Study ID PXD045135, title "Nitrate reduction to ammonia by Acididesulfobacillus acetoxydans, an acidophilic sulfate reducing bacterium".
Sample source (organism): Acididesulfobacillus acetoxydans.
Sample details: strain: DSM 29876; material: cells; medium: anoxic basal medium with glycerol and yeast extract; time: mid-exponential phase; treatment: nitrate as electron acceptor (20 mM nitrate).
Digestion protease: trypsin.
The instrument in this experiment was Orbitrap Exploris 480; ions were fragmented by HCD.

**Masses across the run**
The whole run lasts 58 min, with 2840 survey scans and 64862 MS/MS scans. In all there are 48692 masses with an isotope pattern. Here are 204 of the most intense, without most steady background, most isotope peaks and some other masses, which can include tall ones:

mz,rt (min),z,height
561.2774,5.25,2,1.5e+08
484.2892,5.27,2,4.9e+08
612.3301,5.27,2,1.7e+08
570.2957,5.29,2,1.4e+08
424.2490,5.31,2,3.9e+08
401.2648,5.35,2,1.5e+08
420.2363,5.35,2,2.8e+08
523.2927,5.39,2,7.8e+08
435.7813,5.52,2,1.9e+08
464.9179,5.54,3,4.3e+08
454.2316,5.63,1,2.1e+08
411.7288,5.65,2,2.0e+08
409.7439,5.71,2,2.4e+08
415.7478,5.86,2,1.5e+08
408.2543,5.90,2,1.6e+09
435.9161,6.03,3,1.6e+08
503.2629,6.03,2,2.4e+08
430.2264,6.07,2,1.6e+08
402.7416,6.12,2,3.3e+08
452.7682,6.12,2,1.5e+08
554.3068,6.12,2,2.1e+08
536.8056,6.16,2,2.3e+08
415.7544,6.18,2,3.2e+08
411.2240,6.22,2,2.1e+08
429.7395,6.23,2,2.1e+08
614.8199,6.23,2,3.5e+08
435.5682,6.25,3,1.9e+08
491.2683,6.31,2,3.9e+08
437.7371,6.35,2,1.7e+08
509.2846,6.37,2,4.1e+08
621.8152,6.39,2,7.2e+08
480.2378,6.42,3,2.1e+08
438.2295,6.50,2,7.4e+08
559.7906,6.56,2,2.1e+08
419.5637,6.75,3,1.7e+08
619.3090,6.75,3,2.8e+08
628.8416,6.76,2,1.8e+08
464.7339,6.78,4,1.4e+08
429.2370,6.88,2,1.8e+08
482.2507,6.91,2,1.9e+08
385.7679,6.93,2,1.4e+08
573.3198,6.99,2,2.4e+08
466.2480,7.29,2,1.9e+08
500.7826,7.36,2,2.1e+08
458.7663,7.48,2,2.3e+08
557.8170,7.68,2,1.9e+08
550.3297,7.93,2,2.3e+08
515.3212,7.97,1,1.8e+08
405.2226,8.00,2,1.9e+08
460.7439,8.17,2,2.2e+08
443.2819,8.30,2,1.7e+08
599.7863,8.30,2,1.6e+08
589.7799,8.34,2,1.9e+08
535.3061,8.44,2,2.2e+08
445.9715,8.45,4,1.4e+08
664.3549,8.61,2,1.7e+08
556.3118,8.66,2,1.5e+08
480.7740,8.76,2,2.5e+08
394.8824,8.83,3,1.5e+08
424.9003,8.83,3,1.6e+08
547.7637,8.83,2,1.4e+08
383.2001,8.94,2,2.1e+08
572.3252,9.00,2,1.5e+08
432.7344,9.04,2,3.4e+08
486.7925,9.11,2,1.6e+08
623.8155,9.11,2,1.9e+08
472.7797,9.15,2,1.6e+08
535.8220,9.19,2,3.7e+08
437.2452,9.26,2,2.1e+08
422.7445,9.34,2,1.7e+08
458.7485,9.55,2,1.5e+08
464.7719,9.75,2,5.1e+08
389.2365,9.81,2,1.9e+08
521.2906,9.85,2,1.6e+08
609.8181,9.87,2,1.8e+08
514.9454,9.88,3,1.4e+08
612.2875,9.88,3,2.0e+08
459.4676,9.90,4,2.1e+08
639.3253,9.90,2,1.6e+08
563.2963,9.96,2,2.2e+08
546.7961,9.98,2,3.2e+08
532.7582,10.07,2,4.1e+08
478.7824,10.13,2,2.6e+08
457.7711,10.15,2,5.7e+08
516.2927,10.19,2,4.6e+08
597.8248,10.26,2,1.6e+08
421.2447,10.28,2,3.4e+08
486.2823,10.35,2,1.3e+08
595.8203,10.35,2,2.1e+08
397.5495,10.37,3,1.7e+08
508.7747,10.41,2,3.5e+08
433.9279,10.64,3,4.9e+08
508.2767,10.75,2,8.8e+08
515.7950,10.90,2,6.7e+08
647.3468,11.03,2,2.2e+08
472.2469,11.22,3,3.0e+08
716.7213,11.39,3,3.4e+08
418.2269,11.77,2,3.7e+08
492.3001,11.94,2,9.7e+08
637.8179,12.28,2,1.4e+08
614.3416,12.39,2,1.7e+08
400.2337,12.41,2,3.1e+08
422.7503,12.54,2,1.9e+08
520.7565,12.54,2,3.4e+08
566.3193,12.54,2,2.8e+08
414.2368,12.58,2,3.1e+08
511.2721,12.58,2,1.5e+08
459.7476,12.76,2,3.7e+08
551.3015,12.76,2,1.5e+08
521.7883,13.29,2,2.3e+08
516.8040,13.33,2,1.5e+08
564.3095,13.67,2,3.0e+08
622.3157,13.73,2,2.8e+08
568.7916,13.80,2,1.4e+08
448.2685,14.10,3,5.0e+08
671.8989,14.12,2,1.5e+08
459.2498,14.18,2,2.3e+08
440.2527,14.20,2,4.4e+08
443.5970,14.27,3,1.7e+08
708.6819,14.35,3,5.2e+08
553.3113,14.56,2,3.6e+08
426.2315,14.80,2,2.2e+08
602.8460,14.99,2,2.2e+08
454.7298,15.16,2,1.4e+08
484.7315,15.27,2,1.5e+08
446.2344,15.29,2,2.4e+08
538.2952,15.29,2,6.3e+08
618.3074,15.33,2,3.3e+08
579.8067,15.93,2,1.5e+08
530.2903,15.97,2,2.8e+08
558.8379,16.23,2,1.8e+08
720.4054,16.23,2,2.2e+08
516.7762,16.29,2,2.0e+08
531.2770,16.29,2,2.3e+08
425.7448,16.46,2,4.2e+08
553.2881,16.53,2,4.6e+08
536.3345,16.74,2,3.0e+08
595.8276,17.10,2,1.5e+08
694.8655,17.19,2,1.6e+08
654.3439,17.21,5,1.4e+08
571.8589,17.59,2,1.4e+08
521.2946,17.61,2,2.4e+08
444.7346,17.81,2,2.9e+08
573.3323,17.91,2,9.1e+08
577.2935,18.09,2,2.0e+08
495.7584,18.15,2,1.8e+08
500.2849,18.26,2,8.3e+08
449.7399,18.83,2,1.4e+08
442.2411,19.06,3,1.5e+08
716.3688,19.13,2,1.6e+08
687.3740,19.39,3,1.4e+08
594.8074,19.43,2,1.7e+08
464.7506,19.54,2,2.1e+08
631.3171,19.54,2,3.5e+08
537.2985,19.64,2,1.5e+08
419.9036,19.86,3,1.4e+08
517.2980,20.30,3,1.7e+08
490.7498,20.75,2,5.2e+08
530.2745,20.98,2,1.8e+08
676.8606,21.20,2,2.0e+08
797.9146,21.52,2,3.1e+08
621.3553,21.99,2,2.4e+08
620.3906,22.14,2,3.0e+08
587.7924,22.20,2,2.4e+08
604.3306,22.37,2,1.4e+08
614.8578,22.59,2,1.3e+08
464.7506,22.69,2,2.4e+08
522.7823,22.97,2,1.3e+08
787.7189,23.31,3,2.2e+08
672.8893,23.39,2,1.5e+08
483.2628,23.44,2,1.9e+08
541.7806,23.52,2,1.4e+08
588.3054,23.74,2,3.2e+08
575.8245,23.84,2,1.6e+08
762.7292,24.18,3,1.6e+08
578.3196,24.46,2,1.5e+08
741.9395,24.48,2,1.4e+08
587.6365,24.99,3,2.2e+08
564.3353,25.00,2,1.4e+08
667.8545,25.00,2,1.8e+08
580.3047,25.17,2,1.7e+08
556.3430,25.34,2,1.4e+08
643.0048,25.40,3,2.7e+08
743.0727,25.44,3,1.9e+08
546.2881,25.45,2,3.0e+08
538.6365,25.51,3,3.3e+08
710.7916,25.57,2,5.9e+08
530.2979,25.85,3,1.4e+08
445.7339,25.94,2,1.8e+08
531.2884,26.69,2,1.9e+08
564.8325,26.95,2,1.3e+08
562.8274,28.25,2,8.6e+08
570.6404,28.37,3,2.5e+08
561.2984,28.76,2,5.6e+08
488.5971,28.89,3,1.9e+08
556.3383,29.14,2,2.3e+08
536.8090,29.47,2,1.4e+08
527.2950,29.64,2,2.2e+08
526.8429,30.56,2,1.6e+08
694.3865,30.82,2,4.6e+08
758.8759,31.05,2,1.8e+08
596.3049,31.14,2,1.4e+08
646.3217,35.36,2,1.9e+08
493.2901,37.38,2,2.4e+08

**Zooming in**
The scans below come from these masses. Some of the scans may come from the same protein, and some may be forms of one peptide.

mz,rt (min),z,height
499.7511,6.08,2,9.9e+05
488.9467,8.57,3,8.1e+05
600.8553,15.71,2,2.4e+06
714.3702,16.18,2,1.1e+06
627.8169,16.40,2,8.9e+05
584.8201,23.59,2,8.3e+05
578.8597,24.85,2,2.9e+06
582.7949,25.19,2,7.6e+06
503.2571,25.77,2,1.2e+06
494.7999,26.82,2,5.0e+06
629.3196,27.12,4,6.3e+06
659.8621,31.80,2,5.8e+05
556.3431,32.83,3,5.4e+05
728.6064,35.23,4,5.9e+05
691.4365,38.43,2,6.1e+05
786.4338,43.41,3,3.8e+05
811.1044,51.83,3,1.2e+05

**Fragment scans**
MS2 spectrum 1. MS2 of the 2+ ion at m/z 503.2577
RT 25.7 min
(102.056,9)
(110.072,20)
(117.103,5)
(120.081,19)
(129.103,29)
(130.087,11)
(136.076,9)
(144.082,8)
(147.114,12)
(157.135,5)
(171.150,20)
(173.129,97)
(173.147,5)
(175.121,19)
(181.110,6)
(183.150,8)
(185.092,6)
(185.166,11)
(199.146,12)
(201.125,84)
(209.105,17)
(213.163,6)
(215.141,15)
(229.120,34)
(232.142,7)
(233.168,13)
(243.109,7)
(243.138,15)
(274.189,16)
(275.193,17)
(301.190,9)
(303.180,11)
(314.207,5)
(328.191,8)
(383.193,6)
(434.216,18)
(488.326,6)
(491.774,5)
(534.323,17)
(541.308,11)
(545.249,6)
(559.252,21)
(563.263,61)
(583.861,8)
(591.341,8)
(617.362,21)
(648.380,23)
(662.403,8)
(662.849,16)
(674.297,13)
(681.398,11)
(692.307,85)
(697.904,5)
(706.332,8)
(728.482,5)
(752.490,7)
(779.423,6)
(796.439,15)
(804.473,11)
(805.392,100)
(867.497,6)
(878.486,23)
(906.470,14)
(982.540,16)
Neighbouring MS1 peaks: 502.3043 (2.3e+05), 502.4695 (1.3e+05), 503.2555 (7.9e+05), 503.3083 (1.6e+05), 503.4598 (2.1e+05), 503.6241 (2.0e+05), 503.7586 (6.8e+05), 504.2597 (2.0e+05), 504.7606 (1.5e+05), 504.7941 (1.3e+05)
Identified fragments: 102.056 = Imm-E, 173.129 = a2, 175.121 = y1, 201.125 = b2, 215.141 = internal-LE-CO, 232.142 = y2, 243.138 = internal-LE, 303.180 = y3, 314.207 = b3, 434.216 = y4, 545.249 = y5-H2O, 563.263 = y5, 674.297 = y6-H2O, 692.307 = y6, 805.392 = y7
Suggested sequence: SLLEEMAGR, probability 0.99
Source protein: Hydantoinase/oxoprolinase (DEACI_2604, A0A8S0VXI1)

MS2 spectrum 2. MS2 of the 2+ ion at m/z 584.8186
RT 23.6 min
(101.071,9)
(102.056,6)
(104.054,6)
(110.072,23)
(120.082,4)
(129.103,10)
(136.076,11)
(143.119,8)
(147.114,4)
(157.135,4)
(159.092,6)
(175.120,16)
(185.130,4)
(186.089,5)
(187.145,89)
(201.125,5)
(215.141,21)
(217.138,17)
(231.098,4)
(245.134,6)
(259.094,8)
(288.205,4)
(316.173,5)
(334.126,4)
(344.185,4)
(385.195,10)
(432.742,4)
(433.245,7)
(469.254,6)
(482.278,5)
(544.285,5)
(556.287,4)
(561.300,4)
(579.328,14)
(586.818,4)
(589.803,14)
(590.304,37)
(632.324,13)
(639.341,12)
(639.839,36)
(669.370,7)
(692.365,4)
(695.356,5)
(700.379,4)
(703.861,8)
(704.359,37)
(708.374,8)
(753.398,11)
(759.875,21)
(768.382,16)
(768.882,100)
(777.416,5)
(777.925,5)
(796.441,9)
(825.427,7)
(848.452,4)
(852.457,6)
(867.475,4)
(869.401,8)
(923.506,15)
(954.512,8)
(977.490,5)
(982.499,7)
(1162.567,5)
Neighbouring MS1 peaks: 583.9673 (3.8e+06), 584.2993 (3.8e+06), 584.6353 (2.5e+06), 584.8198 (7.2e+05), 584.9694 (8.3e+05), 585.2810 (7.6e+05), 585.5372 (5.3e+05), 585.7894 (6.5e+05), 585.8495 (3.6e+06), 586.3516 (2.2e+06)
Identified fragments: 104.054 = Imm-M, 136.076 = Imm-Y, 175.120 = y1, 217.138 = a2, 245.134 = b2, 288.205 = y2, 316.173 = b3, 639.341 = y5, 753.398 = y6, 852.457 = y7, 923.506 = y8
Suggested sequence: MLAVNYSTLR selected as M+1, probability 0.85
Source protein: Antitoxin (DEACI_1624, A0A8S0WXH5)

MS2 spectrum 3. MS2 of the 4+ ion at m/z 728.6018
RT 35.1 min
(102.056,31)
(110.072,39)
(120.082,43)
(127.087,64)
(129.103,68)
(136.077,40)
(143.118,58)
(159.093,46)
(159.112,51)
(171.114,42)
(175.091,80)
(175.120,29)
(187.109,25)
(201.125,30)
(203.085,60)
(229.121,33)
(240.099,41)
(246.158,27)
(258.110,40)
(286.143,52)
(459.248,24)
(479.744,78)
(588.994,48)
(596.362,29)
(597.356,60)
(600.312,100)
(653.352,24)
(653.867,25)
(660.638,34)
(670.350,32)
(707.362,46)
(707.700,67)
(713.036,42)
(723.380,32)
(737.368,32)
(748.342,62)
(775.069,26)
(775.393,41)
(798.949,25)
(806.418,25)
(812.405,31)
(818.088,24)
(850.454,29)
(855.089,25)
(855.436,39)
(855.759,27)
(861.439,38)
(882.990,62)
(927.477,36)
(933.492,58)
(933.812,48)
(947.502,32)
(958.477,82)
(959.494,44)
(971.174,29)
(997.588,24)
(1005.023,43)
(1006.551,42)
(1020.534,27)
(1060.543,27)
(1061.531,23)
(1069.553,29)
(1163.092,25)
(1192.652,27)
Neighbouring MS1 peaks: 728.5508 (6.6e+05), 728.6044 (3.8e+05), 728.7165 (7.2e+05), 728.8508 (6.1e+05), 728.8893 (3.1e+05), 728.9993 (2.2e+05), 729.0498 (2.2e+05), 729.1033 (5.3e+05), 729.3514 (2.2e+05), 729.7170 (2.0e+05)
Identified fragments: 102.056 = Imm-E, 110.072 = Imm-H, 136.077 = Imm-Y, 159.093 = Imm-W, 175.091 = a2, 175.120 = y1, 203.085 = b2, 246.158 = y2, 588.994 = y15+++, 600.312 = y5, 653.352 = y11++, 670.350 = y17+++, 713.036 = y18+++, 737.368 = y6, 775.069 = y19+++, 798.949 = y13++, 818.088 = y20+++, 850.454 = y7, 882.990 = y15++, 947.502 = y16++, 1005.023 = y17++, 1006.551 = y9, 1060.543 = y18-NH3++, 1192.652 = y10
Suggested sequence: AMEQEWQDEPAYKIWGVLHPQEAR, probability 0.99
Source protein: Hydantoinase/oxoprolinase (DEACI_2604, A0A8S0VXI1)

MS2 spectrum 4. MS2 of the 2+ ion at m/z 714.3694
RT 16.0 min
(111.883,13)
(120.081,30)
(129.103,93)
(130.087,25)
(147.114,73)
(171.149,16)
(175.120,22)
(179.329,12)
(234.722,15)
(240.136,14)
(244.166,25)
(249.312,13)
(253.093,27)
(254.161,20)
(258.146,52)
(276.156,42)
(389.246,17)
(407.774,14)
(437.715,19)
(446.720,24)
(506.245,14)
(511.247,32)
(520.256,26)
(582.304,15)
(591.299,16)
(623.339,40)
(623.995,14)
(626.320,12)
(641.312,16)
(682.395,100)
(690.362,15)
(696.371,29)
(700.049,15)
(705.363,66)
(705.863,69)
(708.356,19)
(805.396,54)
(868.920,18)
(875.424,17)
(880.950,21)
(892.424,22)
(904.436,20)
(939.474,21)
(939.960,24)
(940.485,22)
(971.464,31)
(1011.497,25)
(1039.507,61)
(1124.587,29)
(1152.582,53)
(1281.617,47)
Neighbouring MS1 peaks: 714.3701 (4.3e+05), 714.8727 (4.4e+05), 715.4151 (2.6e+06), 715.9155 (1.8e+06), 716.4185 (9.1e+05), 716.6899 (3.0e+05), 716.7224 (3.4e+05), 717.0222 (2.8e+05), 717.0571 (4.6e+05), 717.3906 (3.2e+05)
Identified fragments: 120.081 = Imm-F, 129.103 = y1-H2O, 130.087 = y1-NH3, 147.114 = y1, 254.161 = b2, 258.146 = y2-H2O, 276.156 = y2, 389.246 = y3, 437.715 = b8-H2O++, 446.720 = b8++, 511.247 = b9-H2O++, 520.256 = b9++, 591.299 = b5, 623.339 = y5, 641.312 = b11++, 690.362 = b6, 705.363 = prec-H2O++, 705.863 = prec-NH3++, 805.396 = b7, 892.424 = b8, 1011.497 = a9, 1039.507 = b9, 1124.587 = a10, 1152.582 = b10, 1281.617 = b11
Suggested sequence: RPHAEVDSFLEK, probability 0.99
Source protein: Hydantoinase/oxoprolinase (DEACI_2604, A0A8S0VXI1)

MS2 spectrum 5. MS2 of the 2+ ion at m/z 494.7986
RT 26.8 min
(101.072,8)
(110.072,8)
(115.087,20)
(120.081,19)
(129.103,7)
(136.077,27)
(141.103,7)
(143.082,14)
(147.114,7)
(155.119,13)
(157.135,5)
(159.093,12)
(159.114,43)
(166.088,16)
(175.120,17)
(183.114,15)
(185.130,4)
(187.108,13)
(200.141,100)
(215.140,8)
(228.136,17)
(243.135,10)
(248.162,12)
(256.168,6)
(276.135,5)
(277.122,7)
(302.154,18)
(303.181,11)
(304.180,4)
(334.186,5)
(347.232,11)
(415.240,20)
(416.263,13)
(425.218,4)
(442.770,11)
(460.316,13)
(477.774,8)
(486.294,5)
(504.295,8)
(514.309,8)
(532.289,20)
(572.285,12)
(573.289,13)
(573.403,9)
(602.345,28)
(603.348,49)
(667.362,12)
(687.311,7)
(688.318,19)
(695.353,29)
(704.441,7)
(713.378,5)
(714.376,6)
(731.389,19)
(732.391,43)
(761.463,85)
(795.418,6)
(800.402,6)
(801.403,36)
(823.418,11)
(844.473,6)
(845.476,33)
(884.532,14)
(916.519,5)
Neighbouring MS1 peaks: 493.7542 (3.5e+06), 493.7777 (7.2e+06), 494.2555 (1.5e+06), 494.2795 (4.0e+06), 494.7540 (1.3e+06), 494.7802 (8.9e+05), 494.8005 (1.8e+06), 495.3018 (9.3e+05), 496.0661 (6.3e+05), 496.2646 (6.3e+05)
Identified fragments: 129.103 = y1-H2O, 147.114 = y1, 200.141 = a2, 228.136 = b2, 248.162 = y2, 302.154 = internal-IGM, 347.232 = y3, 415.240 = internal-IGML, 460.316 = y4, 573.403 = y5, 704.441 = y6, 761.463 = y7
Suggested sequence: NIGMLLVTK, probability 0.99
Source protein: Dipicolinic acid synthetase, subunit B (DEACI_0974, A0A8S0VY25)
Likely co-fragmented peptide: AALEWLQR/2 at m/z 493.78, with 143.082 = b2, 175.120 = y1, 256.168 = b3, 303.181 = y2, 416.263 = y3, 602.345 = y4, 731.389 = y5, 844.473 = y6

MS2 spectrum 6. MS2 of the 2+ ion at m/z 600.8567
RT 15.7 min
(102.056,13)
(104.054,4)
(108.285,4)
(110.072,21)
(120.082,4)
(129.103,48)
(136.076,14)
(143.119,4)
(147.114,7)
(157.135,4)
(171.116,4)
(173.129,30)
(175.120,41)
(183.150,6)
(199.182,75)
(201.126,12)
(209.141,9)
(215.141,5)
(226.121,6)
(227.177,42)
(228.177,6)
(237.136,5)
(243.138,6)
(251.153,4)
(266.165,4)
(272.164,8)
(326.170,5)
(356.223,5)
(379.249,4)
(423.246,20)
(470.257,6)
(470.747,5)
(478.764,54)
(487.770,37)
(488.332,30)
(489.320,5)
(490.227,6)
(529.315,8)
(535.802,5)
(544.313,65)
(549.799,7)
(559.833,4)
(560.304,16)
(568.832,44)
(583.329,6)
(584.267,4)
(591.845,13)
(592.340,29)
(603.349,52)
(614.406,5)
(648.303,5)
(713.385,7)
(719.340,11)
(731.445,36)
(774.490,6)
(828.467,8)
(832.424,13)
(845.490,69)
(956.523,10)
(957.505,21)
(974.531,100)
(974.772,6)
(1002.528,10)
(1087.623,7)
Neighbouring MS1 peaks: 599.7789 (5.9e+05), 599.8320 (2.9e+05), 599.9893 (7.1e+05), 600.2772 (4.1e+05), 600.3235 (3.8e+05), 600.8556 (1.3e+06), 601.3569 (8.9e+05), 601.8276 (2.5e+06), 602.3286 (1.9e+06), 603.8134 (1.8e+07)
Identified fragments: 102.056 = Imm-E, 175.120 = y1, 199.182 = a2, 227.177 = b2, 356.223 = b3, 423.246 = y7++, 478.764 = y8-H2O++, 487.770 = y8++, 535.802 = y9-NH3++, 544.313 = y9++, 591.845 = prec-H2O++, 592.340 = prec-NH3++, 603.349 = y5, 713.385 = b6, 731.445 = y6, 828.467 = y7-NH3, 845.490 = y7, 956.523 = y8-H2O, 957.505 = y8-NH3, 974.531 = y8, 1087.623 = y9
Suggested sequence: LLENKDSLLR, probability 0.99
Source protein: RNA polymerase sigma factor 54 interaction domain protein (DEACI_0291, A0A8S0W9Y9)
Likely co-fragmented peptide: TVAVLAADTGER/2 at m/z 601.83, with 201.126 = b2, 272.164 = b3, 719.340 = y7, 832.424 = y8, 1002.528 = y10

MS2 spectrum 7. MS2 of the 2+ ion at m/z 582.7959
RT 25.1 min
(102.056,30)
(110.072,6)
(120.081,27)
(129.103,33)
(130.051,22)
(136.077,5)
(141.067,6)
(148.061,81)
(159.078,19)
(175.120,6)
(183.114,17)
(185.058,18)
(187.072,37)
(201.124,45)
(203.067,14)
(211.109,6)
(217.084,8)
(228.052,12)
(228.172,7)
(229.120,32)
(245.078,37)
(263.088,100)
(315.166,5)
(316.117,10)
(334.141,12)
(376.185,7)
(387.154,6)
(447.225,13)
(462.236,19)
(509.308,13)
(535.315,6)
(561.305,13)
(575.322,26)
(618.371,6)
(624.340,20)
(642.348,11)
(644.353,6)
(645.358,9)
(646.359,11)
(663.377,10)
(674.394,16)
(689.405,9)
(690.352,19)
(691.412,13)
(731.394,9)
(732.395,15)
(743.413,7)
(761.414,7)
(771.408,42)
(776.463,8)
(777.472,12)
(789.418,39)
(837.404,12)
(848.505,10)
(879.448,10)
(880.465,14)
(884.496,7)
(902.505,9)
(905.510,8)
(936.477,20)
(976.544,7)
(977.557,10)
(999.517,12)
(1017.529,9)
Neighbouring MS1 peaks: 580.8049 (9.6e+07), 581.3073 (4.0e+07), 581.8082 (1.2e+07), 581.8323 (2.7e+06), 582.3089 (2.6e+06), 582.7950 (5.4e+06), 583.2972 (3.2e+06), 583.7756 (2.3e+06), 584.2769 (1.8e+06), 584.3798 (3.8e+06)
Identified fragments: 102.056 = a1, 120.081 = Imm-F, 130.051 = y1-H2O, 148.061 = y1, 159.078 = internal-AD-CO, 187.072 = internal-AD, 201.124 = a2, 211.109 = b2-H2O, 228.172 = internal-VK, 229.120 = b2, 245.078 = y2-H2O, 263.088 = y2, 315.166 = internal-KAD, 334.141 = internal-ADF, 447.225 = internal-ADFL, 462.236 = internal-KADF, 509.308 = b5-H2O, 624.340 = b6-H2O, 642.348 = b6, 771.408 = b7-H2O, 789.418 = b7, 837.404 = y7, 884.496 = b8-H2O, 902.505 = b8, 936.477 = y8, 999.517 = b9-H2O, 1017.529 = b9
Suggested sequence: EVVKADFLDE, probability 0.99
Source protein: Antitoxin (DEACI_1624, A0A8S0WXH5)

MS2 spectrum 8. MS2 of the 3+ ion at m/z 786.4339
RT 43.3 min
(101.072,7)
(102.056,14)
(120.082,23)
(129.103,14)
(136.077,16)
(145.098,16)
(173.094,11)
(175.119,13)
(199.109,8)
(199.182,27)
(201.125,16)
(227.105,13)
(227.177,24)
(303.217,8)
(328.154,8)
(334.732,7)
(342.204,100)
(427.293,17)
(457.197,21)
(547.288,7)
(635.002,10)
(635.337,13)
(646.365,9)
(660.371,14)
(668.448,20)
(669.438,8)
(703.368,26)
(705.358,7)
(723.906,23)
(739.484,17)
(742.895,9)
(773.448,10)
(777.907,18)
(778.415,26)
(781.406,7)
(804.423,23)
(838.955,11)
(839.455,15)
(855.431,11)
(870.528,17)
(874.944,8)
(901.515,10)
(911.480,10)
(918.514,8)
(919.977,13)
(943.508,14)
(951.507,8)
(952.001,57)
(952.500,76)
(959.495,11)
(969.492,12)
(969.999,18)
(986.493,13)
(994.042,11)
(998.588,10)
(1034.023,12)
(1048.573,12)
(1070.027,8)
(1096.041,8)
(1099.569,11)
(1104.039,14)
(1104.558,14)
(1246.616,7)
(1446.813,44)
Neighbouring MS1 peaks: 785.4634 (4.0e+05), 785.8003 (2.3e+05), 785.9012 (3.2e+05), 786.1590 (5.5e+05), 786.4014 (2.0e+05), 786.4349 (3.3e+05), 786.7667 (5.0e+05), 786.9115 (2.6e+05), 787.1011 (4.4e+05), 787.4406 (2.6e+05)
Identified fragments: 101.072 = Imm-Q, 102.056 = Imm-E, 120.082 = Imm-F, 175.119 = y1, 199.182 = a2, 227.177 = b2, 303.217 = y2, 328.154 = internal-PET, 342.204 = b3, 457.197 = internal-PETE, 547.288 = y4, 660.371 = y5, 723.906 = y12++, 773.448 = y6, 838.955 = y14++, 839.455 = y14++ isotope, 901.515 = y7, 911.480 = b8, 952.001 = y16++, 952.500 = y16++ isotope, 1048.573 = y8, 1446.813 = y12
Suggested sequence: LLDIPETEPSTLFQLLDEKR, probability 0.99
Source protein: RNA polymerase sigma factor 54 interaction domain protein (DEACI_0291, A0A8S0W9Y9)

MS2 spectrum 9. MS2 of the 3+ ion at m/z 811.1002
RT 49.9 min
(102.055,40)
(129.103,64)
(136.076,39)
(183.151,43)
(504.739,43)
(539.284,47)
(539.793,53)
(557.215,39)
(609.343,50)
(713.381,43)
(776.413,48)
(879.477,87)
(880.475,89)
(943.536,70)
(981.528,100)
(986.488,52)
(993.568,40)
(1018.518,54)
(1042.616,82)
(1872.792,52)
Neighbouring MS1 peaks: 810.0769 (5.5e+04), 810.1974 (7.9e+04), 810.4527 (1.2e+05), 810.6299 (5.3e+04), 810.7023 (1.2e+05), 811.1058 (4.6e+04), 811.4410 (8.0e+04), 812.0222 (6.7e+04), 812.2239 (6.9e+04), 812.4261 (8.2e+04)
Identified fragments: no ion series assigned
Suggested sequence: unknown

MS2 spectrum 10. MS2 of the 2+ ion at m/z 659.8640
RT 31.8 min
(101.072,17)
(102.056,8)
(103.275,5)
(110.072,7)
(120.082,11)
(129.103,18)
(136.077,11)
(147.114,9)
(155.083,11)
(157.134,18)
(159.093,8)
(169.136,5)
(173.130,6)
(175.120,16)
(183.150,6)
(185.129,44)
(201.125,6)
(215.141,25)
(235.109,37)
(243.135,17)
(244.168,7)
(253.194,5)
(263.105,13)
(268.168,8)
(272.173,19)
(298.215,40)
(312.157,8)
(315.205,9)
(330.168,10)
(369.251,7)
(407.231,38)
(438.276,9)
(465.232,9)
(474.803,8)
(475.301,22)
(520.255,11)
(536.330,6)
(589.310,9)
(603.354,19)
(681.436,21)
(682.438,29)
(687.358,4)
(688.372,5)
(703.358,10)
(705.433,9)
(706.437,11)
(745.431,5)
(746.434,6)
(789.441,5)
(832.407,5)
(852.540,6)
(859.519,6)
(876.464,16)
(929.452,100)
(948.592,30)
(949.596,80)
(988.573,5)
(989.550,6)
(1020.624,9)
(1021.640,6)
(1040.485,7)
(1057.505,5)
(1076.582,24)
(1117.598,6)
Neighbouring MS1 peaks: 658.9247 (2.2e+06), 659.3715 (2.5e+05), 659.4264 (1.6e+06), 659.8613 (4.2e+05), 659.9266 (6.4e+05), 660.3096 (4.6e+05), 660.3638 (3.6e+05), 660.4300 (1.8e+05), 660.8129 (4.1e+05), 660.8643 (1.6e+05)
Identified fragments: 102.056 = Imm-E, 129.103 = y1-H2O, 136.077 = Imm-Y, 147.114 = y1, 159.093 = Imm-W, 215.141 = a2, 243.135 = b2, 312.157 = b3-H2O, 330.168 = b3, 407.231 = y3, 603.354 = y5, 789.441 = y6, 876.464 = y7, 989.550 = y8, 1076.582 = y9
Suggested sequence: LESLSWPVPYK, probability 0.99
Source protein: Hydantoinase/oxoprolinase (DEACI_2604, A0A8S0VXI1)
Likely co-fragmented peptide: ALLAPGLPGIVAPK/2 at m/z 658.92, with 185.129 = b2, 244.168 = y2, 298.215 = b3, 315.205 = y3, 369.251 = b4, 681.436 = y7, 948.592 = y10

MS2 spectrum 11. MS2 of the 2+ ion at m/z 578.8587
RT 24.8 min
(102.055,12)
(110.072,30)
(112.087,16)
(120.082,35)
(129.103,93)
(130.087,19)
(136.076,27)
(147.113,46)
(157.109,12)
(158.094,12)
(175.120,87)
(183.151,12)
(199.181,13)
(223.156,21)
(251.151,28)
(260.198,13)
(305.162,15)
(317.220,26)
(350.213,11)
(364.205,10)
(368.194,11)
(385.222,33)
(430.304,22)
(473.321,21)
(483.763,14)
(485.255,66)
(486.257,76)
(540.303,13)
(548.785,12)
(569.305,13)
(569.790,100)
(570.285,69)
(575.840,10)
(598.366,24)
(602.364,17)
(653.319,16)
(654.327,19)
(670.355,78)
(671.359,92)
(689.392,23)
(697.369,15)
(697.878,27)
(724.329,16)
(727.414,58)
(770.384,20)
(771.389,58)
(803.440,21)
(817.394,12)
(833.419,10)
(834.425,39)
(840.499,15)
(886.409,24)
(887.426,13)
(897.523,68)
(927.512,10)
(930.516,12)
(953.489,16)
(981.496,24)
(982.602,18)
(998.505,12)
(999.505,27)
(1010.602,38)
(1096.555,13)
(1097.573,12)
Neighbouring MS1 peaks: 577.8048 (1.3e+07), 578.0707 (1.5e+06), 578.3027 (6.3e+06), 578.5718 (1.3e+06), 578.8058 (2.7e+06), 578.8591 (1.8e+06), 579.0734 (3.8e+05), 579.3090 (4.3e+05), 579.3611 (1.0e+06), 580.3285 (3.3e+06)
Identified fragments: 102.055 = Imm-E, 112.087 = Imm-R-NH3, 129.103 = y1-H2O, 130.087 = y1-NH3, 147.113 = y1, 260.198 = y2, 317.220 = y3, 430.304 = y4, 598.366 = b5, 727.414 = b6, 840.499 = b7, 897.523 = b8, 982.602 = y9-H2O, 1010.602 = b9
Suggested sequence: RLSLQELGLK, probability 0.99
Source protein: Stage III sporulation protein AG (DEACI_2498, A0A8S0WPS5)
Likely co-fragmented peptide: RIDGLDYFR/2 at m/z 577.80, with 175.120 = y1, 385.222 = b3, 485.255 = y3, 670.355 = b6, 770.384 = y6, 833.419 = b7, 998.505 = y8

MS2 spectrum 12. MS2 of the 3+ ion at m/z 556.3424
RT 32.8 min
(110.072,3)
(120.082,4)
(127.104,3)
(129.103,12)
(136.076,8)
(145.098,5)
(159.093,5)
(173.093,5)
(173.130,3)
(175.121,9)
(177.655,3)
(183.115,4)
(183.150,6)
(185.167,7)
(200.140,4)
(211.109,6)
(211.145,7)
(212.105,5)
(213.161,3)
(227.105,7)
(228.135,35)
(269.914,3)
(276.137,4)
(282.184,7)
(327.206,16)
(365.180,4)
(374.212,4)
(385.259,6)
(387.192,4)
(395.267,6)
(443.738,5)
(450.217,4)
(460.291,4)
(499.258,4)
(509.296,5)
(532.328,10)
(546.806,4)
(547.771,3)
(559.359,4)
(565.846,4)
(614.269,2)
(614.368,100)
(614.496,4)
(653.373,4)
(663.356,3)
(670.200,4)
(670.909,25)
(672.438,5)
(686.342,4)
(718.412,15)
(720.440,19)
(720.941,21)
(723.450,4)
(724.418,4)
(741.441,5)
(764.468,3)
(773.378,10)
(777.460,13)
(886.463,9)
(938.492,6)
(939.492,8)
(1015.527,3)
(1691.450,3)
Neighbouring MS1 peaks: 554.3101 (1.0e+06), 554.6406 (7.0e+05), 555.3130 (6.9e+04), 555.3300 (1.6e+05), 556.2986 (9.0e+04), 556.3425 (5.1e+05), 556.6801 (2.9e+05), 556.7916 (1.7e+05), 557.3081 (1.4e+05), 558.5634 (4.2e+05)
Identified fragments: 136.076 = Imm-Y, 175.121 = y1, 183.150 = internal-IP-CO, 185.167 = internal-VI-CO, 200.140 = a2, 211.109 = b2-NH3, 211.145 = internal-IP, 213.161 = internal-VI, 228.135 = b2, 282.184 = internal-IAP, 327.206 = b3, 374.212 = internal-PLY, 395.267 = internal-IAPL, 509.296 = y8++, 565.846 = y9++, 614.368 = y10++, 653.373 = y5-NH3, 670.909 = y11++, 720.440 = y12++, 720.941 = y12++ isotope, 724.418 = y6-NH3, 741.441 = y6, 777.460 = y13++
Suggested sequence: LNVIPLYIAPLRER, probability 0.99
Source protein: RNA polymerase sigma factor 54 interaction domain protein (DEACI_0291, A0A8S0W9Y9)

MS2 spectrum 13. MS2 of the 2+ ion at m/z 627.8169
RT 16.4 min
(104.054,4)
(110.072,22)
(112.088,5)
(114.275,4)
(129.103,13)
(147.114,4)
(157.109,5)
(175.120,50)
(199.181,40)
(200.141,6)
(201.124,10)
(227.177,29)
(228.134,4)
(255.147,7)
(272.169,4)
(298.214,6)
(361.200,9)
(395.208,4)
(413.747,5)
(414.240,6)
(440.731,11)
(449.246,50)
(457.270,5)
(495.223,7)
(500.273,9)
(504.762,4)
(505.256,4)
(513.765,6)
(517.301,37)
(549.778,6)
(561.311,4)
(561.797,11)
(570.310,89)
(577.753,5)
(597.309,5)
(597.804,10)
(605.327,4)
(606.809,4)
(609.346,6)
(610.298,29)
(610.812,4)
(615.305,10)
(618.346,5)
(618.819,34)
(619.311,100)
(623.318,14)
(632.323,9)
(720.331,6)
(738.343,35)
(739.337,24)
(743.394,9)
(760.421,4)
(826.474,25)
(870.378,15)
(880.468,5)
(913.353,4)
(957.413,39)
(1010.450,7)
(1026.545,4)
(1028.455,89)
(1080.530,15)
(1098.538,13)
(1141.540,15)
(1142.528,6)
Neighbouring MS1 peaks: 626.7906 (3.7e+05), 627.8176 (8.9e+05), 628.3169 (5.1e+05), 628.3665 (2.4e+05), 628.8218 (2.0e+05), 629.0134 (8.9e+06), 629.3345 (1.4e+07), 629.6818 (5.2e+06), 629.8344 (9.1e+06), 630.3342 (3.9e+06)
Identified fragments: 104.054 = Imm-M, 112.088 = Imm-R-NH3, 157.109 = y1-H2O, 175.120 = y1, 199.181 = a2, 227.177 = b2, 298.214 = b3, 395.208 = y3, 505.256 = y4-H2O, 610.298 = y5, 618.819 = prec-H2O++, 619.311 = prec-NH3++, 739.337 = y6, 870.378 = y7, 957.413 = y8, 1010.450 = y9-H2O, 1028.455 = y9, 1141.540 = y10
Suggested sequence: ILASMESQGYR, probability 0.99
Source protein: Glycoside hydrolase superfamily (DEACI_0573, A0A8S0WLB4)

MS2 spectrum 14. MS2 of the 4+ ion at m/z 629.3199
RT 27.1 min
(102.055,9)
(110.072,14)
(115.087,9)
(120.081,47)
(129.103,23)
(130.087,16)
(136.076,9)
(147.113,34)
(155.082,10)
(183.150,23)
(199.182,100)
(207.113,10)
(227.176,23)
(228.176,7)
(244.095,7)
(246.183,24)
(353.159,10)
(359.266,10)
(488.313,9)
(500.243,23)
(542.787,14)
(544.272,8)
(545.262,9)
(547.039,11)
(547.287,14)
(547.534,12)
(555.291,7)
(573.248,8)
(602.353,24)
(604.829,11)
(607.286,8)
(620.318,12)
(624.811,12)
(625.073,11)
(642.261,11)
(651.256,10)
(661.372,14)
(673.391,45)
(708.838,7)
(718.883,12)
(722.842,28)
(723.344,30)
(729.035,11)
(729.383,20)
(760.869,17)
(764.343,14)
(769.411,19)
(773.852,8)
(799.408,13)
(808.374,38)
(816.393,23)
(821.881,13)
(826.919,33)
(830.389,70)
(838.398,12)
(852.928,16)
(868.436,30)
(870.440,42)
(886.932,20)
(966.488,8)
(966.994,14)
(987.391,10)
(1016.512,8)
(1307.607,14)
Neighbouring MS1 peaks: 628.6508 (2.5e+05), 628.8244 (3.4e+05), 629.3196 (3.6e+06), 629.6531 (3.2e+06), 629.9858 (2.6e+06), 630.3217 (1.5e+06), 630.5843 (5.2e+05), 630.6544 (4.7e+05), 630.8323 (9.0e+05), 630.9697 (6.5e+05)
Identified fragments: 102.055 = Imm-E, 110.072 = Imm-H, 120.081 = Imm-F, 136.076 = Imm-Y, 545.262 = y13+++, 624.811 = prec-NH3++++, 723.344 = y11-H2O++, 729.035 = y19+++, 760.869 = y12++, 852.928 = y14++, 966.488 = y16++, 966.994 = y16++ isotope
Suggested sequence: QAEPGVNLALGHEWGQANFYRR selected as M+1, probability 0.40; QAEPGVN[Deamidated]LALGHEWGQANFYRR, probability 0.05
A deamidated peptide is hard to tell from a heavier isotope of the unmodified one.
Source protein: Hydantoinase/oxoprolinase (DEACI_2604, A0A8S0VXI1), if the peptide is right

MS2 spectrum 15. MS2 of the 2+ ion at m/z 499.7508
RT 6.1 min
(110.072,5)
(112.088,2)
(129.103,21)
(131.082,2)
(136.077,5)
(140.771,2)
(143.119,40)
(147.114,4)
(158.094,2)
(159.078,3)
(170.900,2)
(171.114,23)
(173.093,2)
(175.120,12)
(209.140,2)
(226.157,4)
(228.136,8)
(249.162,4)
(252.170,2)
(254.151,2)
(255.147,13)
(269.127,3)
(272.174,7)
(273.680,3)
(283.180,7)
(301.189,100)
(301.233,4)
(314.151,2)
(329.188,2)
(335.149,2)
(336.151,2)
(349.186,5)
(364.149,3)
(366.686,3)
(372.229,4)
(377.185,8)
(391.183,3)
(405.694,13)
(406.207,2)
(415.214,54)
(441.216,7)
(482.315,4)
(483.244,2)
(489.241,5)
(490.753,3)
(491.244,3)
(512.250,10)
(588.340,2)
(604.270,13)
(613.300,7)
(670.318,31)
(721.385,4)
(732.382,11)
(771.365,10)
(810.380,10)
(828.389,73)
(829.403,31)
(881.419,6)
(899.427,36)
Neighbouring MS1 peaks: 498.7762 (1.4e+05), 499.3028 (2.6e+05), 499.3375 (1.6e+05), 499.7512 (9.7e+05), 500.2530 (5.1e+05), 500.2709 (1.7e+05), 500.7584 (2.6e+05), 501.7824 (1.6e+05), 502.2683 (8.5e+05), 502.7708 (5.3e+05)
Identified fragments: 112.088 = Imm-R-NH3, 131.082 = internal-GT-CO, 136.077 = Imm-Y, 143.119 = a2, 158.094 = y1-NH3, 159.078 = internal-GT, 171.114 = b2, 175.120 = y1, 228.136 = b3, 301.189 = a4, 329.188 = b4, 349.186 = y3, 377.185 = y7-H2O++, 405.694 = y8-H2O++, 441.216 = y9-H2O++, 490.753 = prec-H2O++, 491.244 = prec-NH3++, 512.250 = y4, 613.300 = y5, 670.318 = y6, 771.365 = y7, 810.380 = y8-H2O, 828.389 = y8, 881.419 = y9-H2O, 899.427 = y9
Suggested sequence: VAGTGTYSSR, probability 0.99
Source protein: RNA polymerase sigma factor 54 interaction domain protein (DEACI_0291, A0A8S0W9Y9)

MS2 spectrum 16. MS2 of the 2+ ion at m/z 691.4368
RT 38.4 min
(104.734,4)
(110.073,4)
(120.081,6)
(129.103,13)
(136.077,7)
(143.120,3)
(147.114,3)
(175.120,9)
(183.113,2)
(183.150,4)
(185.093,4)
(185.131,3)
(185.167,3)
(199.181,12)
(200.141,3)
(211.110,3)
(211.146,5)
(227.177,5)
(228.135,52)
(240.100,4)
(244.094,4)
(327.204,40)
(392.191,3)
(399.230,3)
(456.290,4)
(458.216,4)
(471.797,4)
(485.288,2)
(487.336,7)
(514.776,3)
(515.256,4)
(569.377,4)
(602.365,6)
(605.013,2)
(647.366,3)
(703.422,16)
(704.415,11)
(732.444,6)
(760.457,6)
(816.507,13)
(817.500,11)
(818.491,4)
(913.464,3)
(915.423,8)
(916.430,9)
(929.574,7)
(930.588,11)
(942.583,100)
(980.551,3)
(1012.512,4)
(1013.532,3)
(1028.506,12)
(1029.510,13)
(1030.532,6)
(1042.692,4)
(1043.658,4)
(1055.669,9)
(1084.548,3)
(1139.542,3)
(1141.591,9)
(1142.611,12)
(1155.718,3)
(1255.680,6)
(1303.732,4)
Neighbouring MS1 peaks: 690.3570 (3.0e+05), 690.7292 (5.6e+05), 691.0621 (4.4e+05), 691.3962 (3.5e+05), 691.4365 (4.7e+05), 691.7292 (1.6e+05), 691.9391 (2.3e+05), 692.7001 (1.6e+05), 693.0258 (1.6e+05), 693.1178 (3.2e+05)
Against scan 12, this peptide measures about 285.15 Da lighter. Recurring here: scan 12's b2, b3 and y1. Shifted by that mass, divided by the ion's charge: scan 12's y10++ to 471.797 (y8++ here).
Identified fragments: 136.077 = Imm-Y, 175.120 = y1, 183.150 = internal-IP-CO, 185.131 = internal-IA, 200.141 = a2, 211.110 = b2-NH3, 211.146 = internal-IP, 228.135 = b2, 327.204 = b3, 471.797 = y8++, 569.377 = y5, 732.444 = y6, 942.583 = y8, 1055.669 = y9
Suggested sequence: LNVIPLYIAPLR, probability 0.99
Source protein: RNA polymerase sigma factor 54 interaction domain protein (DEACI_0291, A0A8S0W9Y9)
Likely co-fragmented peptide: DDLTRDQALLLLTDLAKR/3 at m/z 690.73, with 487.336 = y4, 602.365 = y5, 915.423 = b8, 1028.506 = b9, 1141.591 = b10

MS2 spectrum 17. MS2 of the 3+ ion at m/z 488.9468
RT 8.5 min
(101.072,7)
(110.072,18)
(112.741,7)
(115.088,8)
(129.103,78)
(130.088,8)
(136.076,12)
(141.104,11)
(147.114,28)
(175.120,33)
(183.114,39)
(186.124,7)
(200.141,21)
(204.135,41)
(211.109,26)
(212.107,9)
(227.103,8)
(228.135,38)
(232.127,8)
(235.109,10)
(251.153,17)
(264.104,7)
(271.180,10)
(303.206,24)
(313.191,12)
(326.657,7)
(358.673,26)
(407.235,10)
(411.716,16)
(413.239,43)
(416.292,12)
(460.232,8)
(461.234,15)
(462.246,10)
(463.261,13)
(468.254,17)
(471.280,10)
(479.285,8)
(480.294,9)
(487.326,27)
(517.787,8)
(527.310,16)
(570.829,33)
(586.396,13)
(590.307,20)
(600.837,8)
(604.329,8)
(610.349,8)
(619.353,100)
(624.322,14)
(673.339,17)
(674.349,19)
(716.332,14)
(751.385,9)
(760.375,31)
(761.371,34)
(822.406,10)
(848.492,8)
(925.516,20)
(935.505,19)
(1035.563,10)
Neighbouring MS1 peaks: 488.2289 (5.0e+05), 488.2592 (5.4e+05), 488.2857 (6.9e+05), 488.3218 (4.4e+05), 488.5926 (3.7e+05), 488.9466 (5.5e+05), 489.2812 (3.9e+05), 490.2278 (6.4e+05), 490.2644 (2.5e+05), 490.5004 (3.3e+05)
Identified fragments: 110.072 = Imm-H, 129.103 = y1-H2O, 130.088 = y1-NH3, 147.114 = y1, 186.124 = y2-H2O, 200.141 = a2, 204.135 = y2, 211.109 = b2-NH3, 228.135 = b2, 303.206 = y3, 313.191 = internal-PSK, 413.239 = y12+++, 416.292 = y4, 463.261 = y9++, 487.326 = y5, 527.310 = y10++, 570.829 = y11++, 586.396 = y6, 610.349 = y12-H2O++, 619.353 = y12++, 925.516 = y9
Suggested sequence: LNPSKSDHVAIVGK, probability 0.99
Source protein: Hydantoinase/oxoprolinase (DEACI_2604, A0A8S0VXI1)

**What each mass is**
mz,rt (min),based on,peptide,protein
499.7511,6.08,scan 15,VAGTGTYSSR,RNA polymerase sigma factor 54 interaction domain protein (A0A8S0W9Y9)
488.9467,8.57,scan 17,LNPSKSDHVAIVGK,Hydantoinase/oxoprolinase (A0A8S0VXI1)
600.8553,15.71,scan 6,LLENKDSLLR,RNA polymerase sigma factor 54 interaction domain protein (A0A8S0W9Y9)
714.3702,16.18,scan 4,RPHAEVDSFLEK,Hydantoinase/oxoprolinase (A0A8S0VXI1)
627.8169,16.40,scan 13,ILASMESQGYR,Glycoside hydrolase superfamily (A0A8S0WLB4)
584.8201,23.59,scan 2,MLAVNYSTLR selected as M+1,Antitoxin (A0A8S0WXH5)
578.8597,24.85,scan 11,RLSLQELGLK,Stage III sporulation protein AG (A0A8S0WPS5)
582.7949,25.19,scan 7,EVVKADFLDE,Antitoxin (A0A8S0WXH5)
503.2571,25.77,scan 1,SLLEEMAGR,Hydantoinase/oxoprolinase (A0A8S0VXI1)
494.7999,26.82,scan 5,NIGMLLVTK,"Dipicolinic acid synthetase, subunit B (A0A8S0VY25)"
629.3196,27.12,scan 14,QAEPGVNLALGHEWGQANFYRR selected as M+1 (only a guess),"Hydantoinase/oxoprolinase (A0A8S0VXI1), if the peptide is right"
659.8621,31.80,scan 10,LESLSWPVPYK,Hydantoinase/oxoprolinase (A0A8S0VXI1)
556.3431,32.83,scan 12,LNVIPLYIAPLRER,RNA polymerase sigma factor 54 interaction domain protein (A0A8S0W9Y9)
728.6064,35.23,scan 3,AMEQEWQDEPAYKIWGVLHPQEAR,Hydantoinase/oxoprolinase (A0A8S0VXI1)
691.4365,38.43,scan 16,LNVIPLYIAPLR,RNA polymerase sigma factor 54 interaction domain protein (A0A8S0W9Y9)
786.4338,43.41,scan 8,LLDIPETEPSTLFQLLDEKR,RNA polymerase sigma factor 54 interaction domain protein (A0A8S0W9Y9)
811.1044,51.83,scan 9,unlabelled,-

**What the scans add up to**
- Scans 1, 3, 4, 10 and 17: 5 peptides of Hydantoinase/oxoprolinase (DEACI_2604, A0A8S0VXI1). These scans cover residues 90-100, 130-143, 378-386, 393-416 and 492-503 of its 567 residues. Scan 14 may belong here too.
- Scans 2 and 7: 2 peptides of Antitoxin (DEACI_1624, A0A8S0WXH5). These scans cover residues 1-10 and 75-84 of its 84 residues.
- Scans 6, 8, 12, 15 and 16: 5 peptides of RNA polymerase sigma factor 54 interaction domain protein (DEACI_0291, A0A8S0W9Y9). These scans cover residues 36-45, 119-128, 187-206 and 437-450 of its 589 residues.